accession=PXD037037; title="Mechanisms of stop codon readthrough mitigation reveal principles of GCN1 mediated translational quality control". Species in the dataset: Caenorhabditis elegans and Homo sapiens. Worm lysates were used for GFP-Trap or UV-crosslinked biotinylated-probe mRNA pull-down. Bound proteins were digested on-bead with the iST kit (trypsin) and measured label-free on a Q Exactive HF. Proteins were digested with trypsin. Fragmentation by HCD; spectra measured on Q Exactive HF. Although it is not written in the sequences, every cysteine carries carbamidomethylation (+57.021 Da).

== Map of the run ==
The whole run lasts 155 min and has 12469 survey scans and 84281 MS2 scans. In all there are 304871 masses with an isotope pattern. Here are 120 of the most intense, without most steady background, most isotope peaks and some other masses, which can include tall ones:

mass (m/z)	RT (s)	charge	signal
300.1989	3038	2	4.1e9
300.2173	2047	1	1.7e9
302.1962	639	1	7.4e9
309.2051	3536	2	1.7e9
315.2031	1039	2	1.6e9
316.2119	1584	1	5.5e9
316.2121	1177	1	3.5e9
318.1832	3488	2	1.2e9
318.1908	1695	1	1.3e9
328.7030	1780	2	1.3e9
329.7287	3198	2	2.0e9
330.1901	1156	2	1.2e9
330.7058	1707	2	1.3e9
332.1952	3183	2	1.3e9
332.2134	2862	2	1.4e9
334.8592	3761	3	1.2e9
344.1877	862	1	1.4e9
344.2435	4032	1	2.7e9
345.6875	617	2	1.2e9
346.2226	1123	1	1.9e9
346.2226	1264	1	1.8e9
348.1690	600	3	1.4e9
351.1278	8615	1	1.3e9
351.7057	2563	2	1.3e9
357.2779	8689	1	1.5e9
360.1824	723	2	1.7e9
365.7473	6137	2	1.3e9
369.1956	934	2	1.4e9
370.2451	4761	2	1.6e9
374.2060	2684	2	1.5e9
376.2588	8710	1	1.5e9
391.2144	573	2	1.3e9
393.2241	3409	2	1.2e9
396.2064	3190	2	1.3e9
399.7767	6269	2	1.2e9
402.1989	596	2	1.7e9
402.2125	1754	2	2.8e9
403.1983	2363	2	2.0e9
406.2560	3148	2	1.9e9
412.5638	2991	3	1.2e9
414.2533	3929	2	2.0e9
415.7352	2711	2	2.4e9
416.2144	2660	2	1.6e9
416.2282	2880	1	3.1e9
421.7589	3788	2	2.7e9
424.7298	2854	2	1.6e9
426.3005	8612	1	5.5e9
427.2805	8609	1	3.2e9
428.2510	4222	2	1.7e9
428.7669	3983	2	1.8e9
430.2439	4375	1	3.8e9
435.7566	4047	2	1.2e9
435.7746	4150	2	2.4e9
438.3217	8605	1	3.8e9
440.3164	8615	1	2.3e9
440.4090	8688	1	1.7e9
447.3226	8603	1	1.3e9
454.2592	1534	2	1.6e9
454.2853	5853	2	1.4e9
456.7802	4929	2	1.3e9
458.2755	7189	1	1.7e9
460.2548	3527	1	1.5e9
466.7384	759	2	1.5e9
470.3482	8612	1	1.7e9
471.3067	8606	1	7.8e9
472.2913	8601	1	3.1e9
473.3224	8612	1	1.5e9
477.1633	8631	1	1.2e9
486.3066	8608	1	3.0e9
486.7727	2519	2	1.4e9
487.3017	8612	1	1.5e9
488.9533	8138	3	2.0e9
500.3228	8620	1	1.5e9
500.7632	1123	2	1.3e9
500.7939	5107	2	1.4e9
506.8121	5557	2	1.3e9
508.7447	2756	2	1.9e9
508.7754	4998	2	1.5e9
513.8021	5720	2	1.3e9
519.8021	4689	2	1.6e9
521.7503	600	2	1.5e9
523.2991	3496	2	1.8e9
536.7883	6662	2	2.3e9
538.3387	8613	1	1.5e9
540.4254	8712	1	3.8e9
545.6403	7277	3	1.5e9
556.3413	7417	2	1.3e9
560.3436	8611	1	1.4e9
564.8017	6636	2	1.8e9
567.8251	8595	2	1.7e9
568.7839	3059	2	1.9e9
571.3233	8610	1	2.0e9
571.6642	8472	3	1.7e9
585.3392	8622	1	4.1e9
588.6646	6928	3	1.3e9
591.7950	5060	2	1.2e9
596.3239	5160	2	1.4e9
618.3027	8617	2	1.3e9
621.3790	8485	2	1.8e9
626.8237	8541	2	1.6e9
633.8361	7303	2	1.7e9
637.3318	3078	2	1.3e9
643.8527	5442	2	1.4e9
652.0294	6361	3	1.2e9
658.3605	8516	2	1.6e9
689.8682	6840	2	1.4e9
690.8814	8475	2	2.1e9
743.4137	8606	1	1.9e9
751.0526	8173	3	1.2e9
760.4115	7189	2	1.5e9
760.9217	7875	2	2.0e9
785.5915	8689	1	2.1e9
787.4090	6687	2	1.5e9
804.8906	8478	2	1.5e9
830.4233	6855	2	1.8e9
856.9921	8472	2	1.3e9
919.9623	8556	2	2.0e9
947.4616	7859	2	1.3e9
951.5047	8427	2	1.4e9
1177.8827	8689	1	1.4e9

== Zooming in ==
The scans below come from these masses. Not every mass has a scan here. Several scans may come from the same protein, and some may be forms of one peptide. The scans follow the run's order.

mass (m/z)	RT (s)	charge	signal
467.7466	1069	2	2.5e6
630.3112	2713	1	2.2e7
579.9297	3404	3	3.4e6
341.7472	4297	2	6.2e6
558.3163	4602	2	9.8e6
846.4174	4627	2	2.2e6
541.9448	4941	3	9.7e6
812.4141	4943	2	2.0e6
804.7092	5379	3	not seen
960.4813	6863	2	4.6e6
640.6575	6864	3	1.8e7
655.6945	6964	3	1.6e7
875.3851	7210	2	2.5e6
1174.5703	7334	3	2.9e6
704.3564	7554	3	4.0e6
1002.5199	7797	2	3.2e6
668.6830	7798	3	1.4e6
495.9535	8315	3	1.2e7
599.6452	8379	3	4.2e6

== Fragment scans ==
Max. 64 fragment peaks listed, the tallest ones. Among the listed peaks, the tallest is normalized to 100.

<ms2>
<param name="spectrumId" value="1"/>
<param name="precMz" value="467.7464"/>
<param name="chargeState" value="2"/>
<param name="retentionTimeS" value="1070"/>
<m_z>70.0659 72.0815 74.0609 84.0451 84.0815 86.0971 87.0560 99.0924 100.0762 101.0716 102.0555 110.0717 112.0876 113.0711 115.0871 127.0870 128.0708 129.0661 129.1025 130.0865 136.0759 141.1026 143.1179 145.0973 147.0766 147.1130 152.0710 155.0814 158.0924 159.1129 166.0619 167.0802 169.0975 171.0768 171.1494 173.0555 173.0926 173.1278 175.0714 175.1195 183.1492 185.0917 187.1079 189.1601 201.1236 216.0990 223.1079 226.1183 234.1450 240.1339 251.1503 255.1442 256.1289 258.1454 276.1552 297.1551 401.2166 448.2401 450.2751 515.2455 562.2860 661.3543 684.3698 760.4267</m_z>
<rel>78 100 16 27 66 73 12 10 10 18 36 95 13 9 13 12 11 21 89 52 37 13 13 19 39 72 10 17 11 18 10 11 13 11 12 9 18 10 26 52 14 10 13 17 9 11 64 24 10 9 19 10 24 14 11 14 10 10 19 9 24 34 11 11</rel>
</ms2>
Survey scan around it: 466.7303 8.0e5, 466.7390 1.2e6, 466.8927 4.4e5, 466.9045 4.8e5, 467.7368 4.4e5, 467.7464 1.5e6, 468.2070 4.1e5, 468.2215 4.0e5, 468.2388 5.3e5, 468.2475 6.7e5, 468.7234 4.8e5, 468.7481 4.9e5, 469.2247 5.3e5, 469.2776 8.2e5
Likeliest peptide: SSVVNTAEK 99%
Annotation:
mz,ion
72.0815,imm. V
74.0609,imm. T
84.0451,imm. E-H2O
84.0815,imm. K-NH3
87.0560,imm. N
102.0555,imm. E
129.1025,y1-H2O
130.0865,y1-NH3
147.0766,a2
147.1130,y1
175.0714,b2
256.1289,b3-H2O
258.1454,y2-H2O
276.1552,y2
448.2401,y4
562.2860,y5
661.3543,y6
760.4267,y7

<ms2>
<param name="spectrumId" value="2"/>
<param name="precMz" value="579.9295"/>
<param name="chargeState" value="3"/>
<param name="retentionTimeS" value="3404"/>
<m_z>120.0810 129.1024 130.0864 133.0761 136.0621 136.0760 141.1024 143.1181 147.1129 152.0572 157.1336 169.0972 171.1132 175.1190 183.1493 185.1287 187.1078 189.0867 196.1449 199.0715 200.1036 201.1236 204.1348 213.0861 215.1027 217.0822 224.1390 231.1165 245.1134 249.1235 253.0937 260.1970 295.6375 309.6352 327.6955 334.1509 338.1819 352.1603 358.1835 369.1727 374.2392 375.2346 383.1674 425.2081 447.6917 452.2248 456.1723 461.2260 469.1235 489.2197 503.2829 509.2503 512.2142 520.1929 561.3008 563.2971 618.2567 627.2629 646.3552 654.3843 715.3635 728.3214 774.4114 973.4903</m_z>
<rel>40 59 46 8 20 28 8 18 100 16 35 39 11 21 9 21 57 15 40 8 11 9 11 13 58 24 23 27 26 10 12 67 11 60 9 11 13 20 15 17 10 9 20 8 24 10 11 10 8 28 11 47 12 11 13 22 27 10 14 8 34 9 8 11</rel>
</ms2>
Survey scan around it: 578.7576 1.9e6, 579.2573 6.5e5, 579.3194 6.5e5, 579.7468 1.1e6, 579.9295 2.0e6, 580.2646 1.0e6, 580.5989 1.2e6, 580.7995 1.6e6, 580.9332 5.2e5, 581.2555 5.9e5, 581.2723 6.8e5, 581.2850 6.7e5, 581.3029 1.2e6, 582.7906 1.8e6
Likeliest peptide: HDVHEFEEPDENLK 99%
Annotation:
mz,ion
120.0810,imm. F
129.1024,y1-H2O
130.0864,y1-NH3
147.1129,y1
245.1134,b4^2
253.0937,b2
260.1970,y2
309.6352,b5^2
334.1509,b3-H2O
352.1603,b3
358.1835,y6^2
374.2392,y3
383.1674,b6^2
447.6917,b7^2
456.1723,int(PDEN)
461.2260,a4
489.2197,b4
503.2829,y4
512.2142,b8^2
618.2567,b5
715.3635,y6

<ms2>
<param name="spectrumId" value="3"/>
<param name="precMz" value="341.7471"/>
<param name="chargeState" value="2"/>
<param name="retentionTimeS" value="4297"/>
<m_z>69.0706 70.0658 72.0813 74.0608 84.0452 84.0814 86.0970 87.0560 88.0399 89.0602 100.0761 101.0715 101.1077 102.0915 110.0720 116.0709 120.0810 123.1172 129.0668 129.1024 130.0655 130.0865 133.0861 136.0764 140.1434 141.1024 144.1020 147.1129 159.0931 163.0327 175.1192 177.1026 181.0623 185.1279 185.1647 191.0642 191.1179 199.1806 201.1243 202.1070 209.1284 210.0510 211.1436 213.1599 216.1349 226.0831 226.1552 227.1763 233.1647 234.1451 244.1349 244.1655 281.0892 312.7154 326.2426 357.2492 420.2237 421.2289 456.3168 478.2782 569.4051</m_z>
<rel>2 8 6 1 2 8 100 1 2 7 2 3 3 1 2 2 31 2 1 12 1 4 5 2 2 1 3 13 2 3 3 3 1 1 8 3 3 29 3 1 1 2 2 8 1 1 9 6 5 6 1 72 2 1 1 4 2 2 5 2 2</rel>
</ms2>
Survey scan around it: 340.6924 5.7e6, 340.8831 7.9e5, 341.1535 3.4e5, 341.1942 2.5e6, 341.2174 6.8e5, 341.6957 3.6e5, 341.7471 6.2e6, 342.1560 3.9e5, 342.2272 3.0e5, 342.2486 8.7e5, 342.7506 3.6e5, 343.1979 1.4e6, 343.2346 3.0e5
Likeliest peptide: no peptide assigned

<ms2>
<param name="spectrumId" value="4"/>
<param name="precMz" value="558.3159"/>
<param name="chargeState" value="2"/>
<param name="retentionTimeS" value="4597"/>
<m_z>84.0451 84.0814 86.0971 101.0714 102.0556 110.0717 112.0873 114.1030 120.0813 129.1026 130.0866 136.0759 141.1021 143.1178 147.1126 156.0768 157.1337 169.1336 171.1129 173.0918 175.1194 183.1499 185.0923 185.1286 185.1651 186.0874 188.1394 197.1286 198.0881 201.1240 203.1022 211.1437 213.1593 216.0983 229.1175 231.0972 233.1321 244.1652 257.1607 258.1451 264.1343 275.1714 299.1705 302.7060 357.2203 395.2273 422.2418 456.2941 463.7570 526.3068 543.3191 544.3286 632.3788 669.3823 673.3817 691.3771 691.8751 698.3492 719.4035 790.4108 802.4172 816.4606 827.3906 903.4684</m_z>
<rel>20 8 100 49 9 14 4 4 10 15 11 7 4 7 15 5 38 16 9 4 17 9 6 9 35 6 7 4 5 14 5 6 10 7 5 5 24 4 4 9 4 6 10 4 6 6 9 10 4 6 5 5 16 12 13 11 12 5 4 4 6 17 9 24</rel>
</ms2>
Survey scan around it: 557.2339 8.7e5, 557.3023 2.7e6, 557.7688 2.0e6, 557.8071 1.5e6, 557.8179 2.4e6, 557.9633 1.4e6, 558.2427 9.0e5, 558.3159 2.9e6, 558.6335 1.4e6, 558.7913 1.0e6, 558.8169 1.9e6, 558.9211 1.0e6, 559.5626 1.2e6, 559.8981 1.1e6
Likeliest peptide: LVTEFTHLR 95%
Annotation:
mz,ion
84.0451,imm. E-H2O
86.0971,imm. L/I
102.0556,imm. E
110.0717,imm. H
112.0873,imm. R-NH3
120.0813,imm. F
175.1194,y1
185.1651,a2
213.1593,b2
526.3068,y4
673.3817,y5
691.3771,b6
802.4172,y6
903.4684,y7
Looks chimeric with: IGQPSPLFQK, charge 2, m/z 557.82; its peaks: y1 147.1126, b2 171.1129, y2 275.1714, b3 299.1705, y3 422.2418, y5 632.3788, y6 719.4035, y7 816.4606

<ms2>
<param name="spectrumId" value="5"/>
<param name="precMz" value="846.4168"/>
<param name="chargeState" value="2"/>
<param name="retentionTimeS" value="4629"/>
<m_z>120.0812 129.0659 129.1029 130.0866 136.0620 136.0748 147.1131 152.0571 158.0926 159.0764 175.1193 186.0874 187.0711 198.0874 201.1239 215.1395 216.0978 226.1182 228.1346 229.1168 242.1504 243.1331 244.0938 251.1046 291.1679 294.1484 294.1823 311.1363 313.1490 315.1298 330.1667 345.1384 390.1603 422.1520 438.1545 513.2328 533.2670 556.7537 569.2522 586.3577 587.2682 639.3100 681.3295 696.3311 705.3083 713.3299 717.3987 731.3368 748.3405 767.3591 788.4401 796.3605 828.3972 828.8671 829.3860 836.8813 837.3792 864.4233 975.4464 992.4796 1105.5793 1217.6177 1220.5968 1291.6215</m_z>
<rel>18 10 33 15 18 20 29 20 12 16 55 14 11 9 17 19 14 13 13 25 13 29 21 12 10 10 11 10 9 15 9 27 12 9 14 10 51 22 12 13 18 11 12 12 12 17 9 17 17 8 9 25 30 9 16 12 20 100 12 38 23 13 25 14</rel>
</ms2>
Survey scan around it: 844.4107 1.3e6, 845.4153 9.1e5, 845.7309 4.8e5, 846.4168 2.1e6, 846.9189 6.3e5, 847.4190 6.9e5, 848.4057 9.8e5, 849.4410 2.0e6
Likeliest peptide: LESAADIQPAYPSSSR 99%
Annotation:
mz,ion
136.0748,imm. Y
158.0926,y1-NH3
159.0764,int(SA)
175.1193,y1
187.0711,int(AD)
201.1239,int(DI-CO)
215.1395,a2
226.1182,int(QP)
229.1168,int(DI)
242.1504,int(IQ)
243.1331,b2
330.1667,b3
345.1384,int(SAAD)
533.2670,y5
569.2522,b6-H2O
587.2682,b6
696.3311,y6
767.3591,y7
828.3972,b8
864.4233,y8
975.4464,y9-NH3
992.4796,y9
1105.5793,y10
1220.5968,y11
1291.6215,y12

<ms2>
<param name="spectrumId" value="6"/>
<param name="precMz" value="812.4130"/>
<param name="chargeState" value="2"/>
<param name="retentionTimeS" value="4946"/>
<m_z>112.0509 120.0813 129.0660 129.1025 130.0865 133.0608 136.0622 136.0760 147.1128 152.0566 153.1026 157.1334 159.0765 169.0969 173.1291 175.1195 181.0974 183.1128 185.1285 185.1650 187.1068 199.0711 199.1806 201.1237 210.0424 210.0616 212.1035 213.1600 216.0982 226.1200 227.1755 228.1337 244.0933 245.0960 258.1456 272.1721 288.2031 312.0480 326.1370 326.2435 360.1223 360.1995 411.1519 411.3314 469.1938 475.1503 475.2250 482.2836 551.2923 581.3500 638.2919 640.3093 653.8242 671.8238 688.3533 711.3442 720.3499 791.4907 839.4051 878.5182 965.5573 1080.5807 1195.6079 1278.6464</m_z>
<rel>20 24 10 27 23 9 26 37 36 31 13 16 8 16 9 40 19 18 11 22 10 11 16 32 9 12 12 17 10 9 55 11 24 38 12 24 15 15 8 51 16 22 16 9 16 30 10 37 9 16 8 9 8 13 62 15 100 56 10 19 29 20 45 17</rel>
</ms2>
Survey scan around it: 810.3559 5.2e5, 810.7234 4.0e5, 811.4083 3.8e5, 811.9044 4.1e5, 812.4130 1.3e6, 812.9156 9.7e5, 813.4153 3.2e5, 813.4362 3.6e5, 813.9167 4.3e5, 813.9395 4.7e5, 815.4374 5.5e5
Likeliest peptide: ALPM(+15.99)DDSSPIVGHIR 99%
Annotation:
mz,ion
157.1334,a2
175.1195,y1
185.1285,b2
288.2031,y2
360.1223,int(PM(+15.99)D)
475.1503,int(PM(+15.99)DD)
482.2836,y4
581.3500,y5
671.8238,y12^2
688.3533,y13-CH4SO^2
711.3442,y13-H2O^2
720.3499,y13^2
791.4907,y7
878.5182,y8
965.5573,y9
1080.5807,y10
1195.6079,y11
1278.6464,y12-CH4SO

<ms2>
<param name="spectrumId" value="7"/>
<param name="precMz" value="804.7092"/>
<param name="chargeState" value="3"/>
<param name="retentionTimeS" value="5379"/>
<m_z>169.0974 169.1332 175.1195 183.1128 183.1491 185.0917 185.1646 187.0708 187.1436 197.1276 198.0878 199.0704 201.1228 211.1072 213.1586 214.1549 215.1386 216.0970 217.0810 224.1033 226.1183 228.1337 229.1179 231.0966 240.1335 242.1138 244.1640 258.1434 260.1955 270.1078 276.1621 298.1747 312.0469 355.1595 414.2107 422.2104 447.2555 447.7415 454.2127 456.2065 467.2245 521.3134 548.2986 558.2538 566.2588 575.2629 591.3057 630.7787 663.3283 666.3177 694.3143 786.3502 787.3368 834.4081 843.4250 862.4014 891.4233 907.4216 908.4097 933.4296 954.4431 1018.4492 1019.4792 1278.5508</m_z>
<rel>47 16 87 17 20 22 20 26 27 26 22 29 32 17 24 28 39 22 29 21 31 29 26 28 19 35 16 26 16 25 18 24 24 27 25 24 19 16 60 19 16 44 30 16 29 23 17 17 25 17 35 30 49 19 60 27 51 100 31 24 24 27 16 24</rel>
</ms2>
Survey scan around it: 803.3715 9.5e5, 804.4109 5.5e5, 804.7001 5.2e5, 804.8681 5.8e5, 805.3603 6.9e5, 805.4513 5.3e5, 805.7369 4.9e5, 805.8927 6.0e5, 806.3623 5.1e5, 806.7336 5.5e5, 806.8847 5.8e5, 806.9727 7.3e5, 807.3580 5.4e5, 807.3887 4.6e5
Likeliest peptide: none found

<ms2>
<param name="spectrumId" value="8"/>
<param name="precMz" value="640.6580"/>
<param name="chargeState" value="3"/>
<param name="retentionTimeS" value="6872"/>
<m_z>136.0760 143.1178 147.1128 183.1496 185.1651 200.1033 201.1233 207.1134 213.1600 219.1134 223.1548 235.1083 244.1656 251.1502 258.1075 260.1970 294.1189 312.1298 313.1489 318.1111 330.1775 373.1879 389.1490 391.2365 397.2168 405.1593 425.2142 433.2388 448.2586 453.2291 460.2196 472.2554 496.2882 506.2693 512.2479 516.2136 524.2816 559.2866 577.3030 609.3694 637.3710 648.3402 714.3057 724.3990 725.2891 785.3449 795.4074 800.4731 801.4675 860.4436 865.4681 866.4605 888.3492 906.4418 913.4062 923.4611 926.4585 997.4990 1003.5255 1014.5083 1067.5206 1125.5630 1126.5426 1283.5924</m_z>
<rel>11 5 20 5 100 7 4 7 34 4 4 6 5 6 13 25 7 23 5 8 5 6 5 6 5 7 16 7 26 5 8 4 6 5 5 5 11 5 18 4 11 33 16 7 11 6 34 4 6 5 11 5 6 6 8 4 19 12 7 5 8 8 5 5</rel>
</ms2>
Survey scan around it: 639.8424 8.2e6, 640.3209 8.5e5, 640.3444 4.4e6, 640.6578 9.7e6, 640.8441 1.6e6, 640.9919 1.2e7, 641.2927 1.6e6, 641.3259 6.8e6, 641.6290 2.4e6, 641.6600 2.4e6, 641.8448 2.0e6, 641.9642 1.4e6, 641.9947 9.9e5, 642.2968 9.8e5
Likeliest peptide: LVSSHLSSDAQFAEGMLK 99%
Annotation:
mz,ion
147.1128,y1
185.1651,a2
200.1033,int(AQ)
201.1233,int(LS)
213.1600,b2
219.1134,int(FA)
223.1548,int(HL-CO)
251.1502,int(HL)
258.1075,int(AEG)
260.1970,y2
294.1189,int(SSH-H2O)
312.1298,int(SSH)
318.1111,int(EGM)
389.1490,int(AEGM)
391.2365,y3
397.2168,b8-H2O^2
425.2142,int(SSHL)
448.2586,y4
453.2291,y8-H2O^2
496.2882,a5
506.2693,b5-H2O
524.2816,b5
559.2866,y5-H2O
577.3030,y5
609.3694,a6
637.3710,b6
648.3402,y6
724.3990,b7
795.4074,y7
906.4418,y8-NH3
923.4611,y8
926.4585,b9
997.4990,b10
1125.5630,b11
1283.5924,y12

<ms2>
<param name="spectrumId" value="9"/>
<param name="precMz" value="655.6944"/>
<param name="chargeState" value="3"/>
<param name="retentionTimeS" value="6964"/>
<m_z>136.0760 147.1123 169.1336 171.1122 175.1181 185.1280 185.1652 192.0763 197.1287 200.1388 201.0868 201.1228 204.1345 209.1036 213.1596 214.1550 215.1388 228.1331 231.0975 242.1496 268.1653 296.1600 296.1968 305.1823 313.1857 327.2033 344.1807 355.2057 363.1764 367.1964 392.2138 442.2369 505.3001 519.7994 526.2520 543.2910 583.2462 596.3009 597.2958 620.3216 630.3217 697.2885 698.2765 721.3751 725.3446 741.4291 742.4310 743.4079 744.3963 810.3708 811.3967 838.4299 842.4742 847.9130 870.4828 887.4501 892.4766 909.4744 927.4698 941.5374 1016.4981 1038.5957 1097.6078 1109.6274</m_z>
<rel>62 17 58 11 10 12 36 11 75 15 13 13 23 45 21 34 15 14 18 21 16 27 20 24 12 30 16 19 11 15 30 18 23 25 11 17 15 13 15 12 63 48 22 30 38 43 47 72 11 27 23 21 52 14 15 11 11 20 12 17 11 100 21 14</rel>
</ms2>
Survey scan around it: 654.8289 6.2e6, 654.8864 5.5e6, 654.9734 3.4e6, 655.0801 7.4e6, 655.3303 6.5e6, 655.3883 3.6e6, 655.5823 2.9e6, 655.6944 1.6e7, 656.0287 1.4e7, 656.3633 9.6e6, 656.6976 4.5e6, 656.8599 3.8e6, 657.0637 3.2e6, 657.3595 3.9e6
Likeliest peptide: QLAAETELAPVVLSTSHAK 99%
Annotation:
mz,ion
147.1123,y1
169.1336,int(PV-CO)
185.1280,int(LA)
185.1652,int(VL-CO)
197.1287,int(PV)
200.1388,y2-H2O
201.0868,int(AE)
201.1228,y2-NH3
209.1036,int(HA)
213.1596,int(VL)
214.1550,a2
231.0975,int(ET)
242.1496,b2
268.1653,int(APV)
296.1600,b3-NH3
296.1968,int(PVV)
313.1857,b3
344.1807,int(TEL)
355.2057,y3
367.1964,b4-NH3
442.2369,y4
519.7994,y10^2
526.2520,y5-NH3
543.2910,y5
596.3009,b6-H2O
597.2958,b6-NH3
630.3217,y6
725.3446,b7-H2O
743.4079,y7
838.4299,b8-H2O
842.4742,y8
909.4744,b9-H2O
927.4698,b9
941.5374,y9
1038.5957,y10
1109.6274,y11

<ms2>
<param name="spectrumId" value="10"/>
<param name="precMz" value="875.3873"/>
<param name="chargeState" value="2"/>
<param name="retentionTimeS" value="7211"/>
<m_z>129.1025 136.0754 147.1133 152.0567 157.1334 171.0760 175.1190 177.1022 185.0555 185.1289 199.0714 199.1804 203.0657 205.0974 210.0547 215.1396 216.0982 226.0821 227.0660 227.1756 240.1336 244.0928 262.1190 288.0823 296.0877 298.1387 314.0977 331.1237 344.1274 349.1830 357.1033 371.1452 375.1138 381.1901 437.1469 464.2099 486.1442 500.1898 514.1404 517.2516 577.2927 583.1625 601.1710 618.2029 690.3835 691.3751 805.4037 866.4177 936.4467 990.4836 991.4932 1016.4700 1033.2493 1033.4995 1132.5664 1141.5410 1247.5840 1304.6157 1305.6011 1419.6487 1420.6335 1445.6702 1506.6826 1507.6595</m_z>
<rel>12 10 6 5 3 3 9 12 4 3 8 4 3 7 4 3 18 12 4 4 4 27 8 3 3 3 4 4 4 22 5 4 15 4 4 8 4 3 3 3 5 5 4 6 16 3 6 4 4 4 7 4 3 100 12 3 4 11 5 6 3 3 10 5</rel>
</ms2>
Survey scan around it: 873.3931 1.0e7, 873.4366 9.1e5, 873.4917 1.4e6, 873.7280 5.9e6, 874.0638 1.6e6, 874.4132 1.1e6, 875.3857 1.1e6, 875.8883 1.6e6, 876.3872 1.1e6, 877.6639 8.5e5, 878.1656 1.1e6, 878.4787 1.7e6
Likeliest peptide: NESDGDVPMDLLDSSR 99%
Annotation:
mz,ion
175.1190,y1
185.0555,int(SD-H2O)
199.1804,int(LL-CO)
203.0657,int(SD)
216.0982,a2
226.0821,b2-H2O
227.0660,b2-NH3
227.1756,int(LL)
244.0928,b2
288.0823,int(DGD)
314.0977,b3-NH3
331.1237,b3
344.1274,int(PMD)
349.1830,y3
375.1138,int(SDGD)
464.2099,y4
486.1442,b5-NH3
517.2516,y9^2
577.2927,y5
601.1710,b6-NH3
618.2029,b6
690.3835,y6
805.4037,y7
936.4467,y8
1016.4700,y9-NH3
1033.4995,y9
1132.5664,y10
1247.5840,y11
1304.6157,y12
1419.6487,y13
1506.6826,y14

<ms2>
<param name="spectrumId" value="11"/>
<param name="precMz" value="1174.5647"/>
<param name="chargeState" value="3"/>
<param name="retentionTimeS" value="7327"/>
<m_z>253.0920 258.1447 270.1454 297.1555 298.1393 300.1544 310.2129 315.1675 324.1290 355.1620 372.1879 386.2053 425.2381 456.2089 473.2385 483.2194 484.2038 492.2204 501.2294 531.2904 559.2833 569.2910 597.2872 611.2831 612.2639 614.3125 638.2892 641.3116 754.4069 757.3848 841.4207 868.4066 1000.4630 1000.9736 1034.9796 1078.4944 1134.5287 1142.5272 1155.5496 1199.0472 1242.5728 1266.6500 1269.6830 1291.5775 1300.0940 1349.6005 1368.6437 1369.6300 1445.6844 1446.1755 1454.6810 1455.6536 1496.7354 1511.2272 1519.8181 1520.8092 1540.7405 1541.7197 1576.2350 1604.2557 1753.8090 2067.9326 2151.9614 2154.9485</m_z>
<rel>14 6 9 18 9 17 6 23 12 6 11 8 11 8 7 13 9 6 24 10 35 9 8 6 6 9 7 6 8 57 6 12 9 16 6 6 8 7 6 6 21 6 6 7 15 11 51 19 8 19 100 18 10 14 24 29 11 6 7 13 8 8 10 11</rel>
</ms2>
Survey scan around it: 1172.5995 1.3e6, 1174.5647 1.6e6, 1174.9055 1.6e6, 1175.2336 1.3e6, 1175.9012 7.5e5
Likeliest peptide: NSLGELPLVDSELSGQEEQKPEEQQPEQQQK 99%
Annotation:
mz,ion
258.1447,y2-NH3
297.1555,b3-H2O
298.1393,b3-NH3
300.1544,int(LGE)
310.2129,int(PLV)
315.1675,b3
355.1620,b4-NH3
372.1879,b4
386.2053,y3-NH3
425.2381,int(PLVD)
483.2194,b5-H2O
484.2038,b5-NH3
501.2294,b5
531.2904,y4
597.2872,b6-NH3
612.2639,int(PEEQQ)
614.3125,b6
641.3116,int(PLVDSE)
757.3848,y6
868.4066,y7-NH3
1134.5287,y19^2
1142.5272,y9
1199.0472,y20^2
1242.5728,y21^2
1291.5775,y22-NH3^2
1300.0940,y22^2
1349.6005,y23^2
1368.6437,y11
1445.6844,y25-H2O^2
1446.1755,y25-NH3^2
1454.6810,y25^2
1496.7354,y12
1511.2272,y26^2
1604.2557,y28^2
1753.8090,y14
2067.9326,y17
2154.9485,y18

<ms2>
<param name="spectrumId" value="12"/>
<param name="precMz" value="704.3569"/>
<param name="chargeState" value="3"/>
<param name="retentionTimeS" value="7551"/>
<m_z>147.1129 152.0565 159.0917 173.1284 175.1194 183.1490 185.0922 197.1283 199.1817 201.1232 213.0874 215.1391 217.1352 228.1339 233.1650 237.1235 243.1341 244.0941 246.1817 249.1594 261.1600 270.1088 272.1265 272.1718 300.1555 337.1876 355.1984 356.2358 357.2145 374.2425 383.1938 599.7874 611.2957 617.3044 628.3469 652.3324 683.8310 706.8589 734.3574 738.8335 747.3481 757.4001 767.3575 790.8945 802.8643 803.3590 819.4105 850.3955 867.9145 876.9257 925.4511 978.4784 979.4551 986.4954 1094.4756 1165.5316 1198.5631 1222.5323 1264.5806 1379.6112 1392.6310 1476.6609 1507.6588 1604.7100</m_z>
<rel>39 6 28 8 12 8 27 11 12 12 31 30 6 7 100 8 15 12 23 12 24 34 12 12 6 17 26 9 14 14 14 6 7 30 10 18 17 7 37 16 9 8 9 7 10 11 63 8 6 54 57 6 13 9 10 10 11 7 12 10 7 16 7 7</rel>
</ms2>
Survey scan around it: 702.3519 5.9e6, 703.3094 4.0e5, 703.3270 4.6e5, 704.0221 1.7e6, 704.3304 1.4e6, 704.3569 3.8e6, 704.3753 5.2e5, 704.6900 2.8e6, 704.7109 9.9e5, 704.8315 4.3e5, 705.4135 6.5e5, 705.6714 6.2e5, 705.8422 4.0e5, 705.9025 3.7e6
Likeliest peptide: LFPDGLTGLSRADDYDQVK isolated at M+1 99%
Annotation:
mz,ion
147.1129,y1
173.1284,int(LS-CO)
185.0922,int(PD-CO)
197.1283,int(LT-H2O)
201.1232,int(LS)
213.0874,int(PD)
215.1391,int(LT)
228.1339,int(QV)
233.1650,a2
244.0941,int(DQ)
246.1817,y2
261.1600,b2
270.1088,int(PDG)
357.2145,y3-NH3
374.2425,y3
383.1938,int(PDGL)
617.3044,y17^3
652.3324,y5
683.8310,y12^2
734.3574,y13^2
767.3575,y6
790.8945,y14^2
819.4105,y15^2
867.9145,y16-H2O^2
876.9257,y16^2
925.4511,y17^2

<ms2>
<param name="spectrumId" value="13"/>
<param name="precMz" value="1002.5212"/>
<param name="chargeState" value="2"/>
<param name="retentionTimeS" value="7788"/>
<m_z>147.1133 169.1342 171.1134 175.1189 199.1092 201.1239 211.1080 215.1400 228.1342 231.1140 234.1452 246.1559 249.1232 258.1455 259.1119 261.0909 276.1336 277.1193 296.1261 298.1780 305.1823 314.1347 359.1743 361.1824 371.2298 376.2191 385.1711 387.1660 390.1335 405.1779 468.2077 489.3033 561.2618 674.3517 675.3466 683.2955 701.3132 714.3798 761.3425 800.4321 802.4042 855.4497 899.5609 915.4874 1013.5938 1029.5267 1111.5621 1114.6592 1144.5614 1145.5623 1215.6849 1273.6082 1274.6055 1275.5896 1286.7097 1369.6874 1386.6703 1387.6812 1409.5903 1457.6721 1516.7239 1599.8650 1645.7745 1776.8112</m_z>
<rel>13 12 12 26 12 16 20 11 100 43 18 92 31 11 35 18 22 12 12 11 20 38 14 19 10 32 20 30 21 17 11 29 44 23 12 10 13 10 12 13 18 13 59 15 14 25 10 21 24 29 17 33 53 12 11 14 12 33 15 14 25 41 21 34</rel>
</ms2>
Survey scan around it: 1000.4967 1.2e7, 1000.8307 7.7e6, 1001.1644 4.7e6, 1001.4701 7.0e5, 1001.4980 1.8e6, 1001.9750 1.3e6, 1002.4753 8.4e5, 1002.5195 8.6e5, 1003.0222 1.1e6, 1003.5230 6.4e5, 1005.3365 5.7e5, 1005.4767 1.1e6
Likeliest peptide: EFQPTDATTNPSLILAASK 99%
Annotation:
mz,ion
147.1133,y1
234.1452,y2
249.1232,a2
259.1119,b2-H2O
277.1193,b2
296.1261,int(PTD-H2O)
298.1780,int(PSL)
305.1823,y3
314.1347,int(PTD)
376.2191,y4
385.1711,int(PTDA)
387.1660,b3-H2O
405.1779,b3
489.3033,y5
800.4321,y16^2
855.4497,y17-H2O^2
899.5609,y9
1013.5938,y10
1114.6592,y11
1215.6849,y12
1599.8650,y16
Looks chimeric with: VQMEELEDNLQIAEDAR, charge 2, m/z 1001.98; its peaks: y1 175.1189, b2 228.1342, y2 246.1559, b3 359.1743, y3 361.1824, y5 561.2618, y6 674.3517, y7 802.4042, y8 915.4874, y9 1029.5267, y10 1144.5614, y11 1273.6082

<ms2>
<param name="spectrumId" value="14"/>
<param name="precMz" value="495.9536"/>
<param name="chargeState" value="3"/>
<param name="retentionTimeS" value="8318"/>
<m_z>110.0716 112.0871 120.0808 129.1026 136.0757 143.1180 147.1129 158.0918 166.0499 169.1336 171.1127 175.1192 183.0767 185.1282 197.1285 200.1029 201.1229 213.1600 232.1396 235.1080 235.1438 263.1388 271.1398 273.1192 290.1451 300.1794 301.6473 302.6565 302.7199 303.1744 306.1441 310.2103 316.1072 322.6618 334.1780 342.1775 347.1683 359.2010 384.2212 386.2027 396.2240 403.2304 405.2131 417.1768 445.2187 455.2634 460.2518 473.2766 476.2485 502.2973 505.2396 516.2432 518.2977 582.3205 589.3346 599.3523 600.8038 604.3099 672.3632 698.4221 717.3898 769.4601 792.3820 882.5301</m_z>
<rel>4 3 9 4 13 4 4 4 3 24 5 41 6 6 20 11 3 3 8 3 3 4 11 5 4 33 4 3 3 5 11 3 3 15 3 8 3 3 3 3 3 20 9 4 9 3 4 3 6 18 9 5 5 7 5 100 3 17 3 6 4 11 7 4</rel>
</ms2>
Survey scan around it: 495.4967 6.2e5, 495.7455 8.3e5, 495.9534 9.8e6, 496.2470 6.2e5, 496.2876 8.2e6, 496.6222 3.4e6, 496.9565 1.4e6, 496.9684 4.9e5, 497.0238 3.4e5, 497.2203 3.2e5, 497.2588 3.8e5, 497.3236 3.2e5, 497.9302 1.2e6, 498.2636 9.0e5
Likeliest peptide: no reliable match

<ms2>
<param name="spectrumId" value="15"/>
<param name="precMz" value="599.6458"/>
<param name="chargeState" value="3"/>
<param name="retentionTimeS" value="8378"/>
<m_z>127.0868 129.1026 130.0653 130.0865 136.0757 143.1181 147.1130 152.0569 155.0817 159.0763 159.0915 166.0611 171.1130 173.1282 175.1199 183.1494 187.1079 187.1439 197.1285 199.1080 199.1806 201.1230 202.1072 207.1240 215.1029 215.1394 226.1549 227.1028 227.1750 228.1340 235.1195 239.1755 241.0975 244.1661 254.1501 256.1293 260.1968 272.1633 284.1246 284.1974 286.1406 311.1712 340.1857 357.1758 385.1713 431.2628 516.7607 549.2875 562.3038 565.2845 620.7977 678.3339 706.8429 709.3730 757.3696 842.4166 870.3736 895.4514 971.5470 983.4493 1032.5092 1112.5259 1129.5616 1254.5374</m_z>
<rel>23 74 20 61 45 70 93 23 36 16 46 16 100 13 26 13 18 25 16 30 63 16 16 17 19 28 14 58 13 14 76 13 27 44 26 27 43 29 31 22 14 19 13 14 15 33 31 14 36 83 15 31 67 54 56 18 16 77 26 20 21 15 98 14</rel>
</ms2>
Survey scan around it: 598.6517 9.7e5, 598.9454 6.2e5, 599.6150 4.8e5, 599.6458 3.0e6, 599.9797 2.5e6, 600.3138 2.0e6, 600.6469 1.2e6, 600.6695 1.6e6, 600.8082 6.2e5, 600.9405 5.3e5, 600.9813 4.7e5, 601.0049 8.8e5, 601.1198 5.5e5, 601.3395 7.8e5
Likeliest peptide: IGLTGPEPHWFMGNLK 99%
Annotation:
mz,ion
127.0868,int(GP-CO)
129.1026,y1-H2O
130.0865,y1-NH3
143.1181,a2
147.1130,y1
155.0817,int(GP)
159.0763,int(TG)
159.0915,imm. W
171.1130,b2
187.1439,int(LT-CO)
197.1285,int(LT-H2O)
199.1080,int(PE-CO)
207.1240,int(PH-CO)
215.1394,int(LT)
227.1028,int(PE)
228.1340,int(NL)
235.1195,int(PH)
254.1501,int(GLT-H2O)
256.1293,int(TGP)
260.1968,y2
272.1633,int(GLT)
284.1246,int(GPE)
284.1974,b3
385.1713,int(TGPE)
431.2628,y4
516.7607,y8^2
562.3038,y5
565.2845,y9^2
620.7977,y10-H2O^2
678.3339,y11^2
706.8429,y12^2
709.3730,y6
757.3696,y13^2
842.4166,y15^2
895.4514,y7
1032.5092,y8
1129.5616,y9

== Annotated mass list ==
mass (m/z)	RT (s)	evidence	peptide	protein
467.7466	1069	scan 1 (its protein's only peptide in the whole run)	SSVVNTAEK	D2023.4 (rests on one peptide)
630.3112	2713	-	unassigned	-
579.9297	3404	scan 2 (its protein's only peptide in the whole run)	HDVHEFEEPDENLK	Solute carrier organic anion transporter family member (Q9XWC5) (rests on one peptide)
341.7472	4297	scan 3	unassigned	-
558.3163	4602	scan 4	LVTEFTHLR	vha-16
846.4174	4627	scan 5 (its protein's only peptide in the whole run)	LESAADIQPAYPSSSR	plk-2 (rests on one peptide)
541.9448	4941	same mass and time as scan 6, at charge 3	ALPM(+15.99)DDSSPIVGHIR	copb-1
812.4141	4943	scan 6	ALPM(+15.99)DDSSPIVGHIR	copb-1
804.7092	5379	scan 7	unassigned	-
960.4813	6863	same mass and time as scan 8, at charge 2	LVSSHLSSDAQFAEGMLK	rpn-3
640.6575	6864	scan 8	LVSSHLSSDAQFAEGMLK	rpn-3
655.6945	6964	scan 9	QLAAETELAPVVLSTSHAK	tald-1
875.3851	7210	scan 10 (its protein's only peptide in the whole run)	NESDGDVPMDLLDSSR	Ribosomal RNA-processing protein 12-like conserved domain-containing protein (Q965N8) (rests on one peptide)
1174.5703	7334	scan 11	NSLGELPLVDSELSGQEEQKPEEQQPEQQQK	copb-1
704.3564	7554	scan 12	LFPDGLTGLSRADDYDQVK isolated at M+1	vha-16
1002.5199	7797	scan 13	EFQPTDATTNPSLILAASK	tald-1
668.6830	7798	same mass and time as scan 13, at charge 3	EFQPTDATTNPSLILAASK	tald-1
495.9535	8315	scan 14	unassigned	-
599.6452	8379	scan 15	IGLTGPEPHWFMGNLK	cyp-25a2

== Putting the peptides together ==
- Scans 4 and 12: 2 peptides of V-type proton ATPase subunit (vha-16, Q95YD5). These scans cover residues 75-83 and 244-262 of its 348 residues.
- Scans 6 and 11: 2 peptides of Coatomer subunit beta (copb-1, Q9TYL9). These scans cover residues 480-510 and 923-937 of its 971 residues.
- Scans 9 and 13: 2 peptides of Transaldolase (tald-1, Q966C7). These scans cover residues 25-43 and 251-269 of its 319 residues.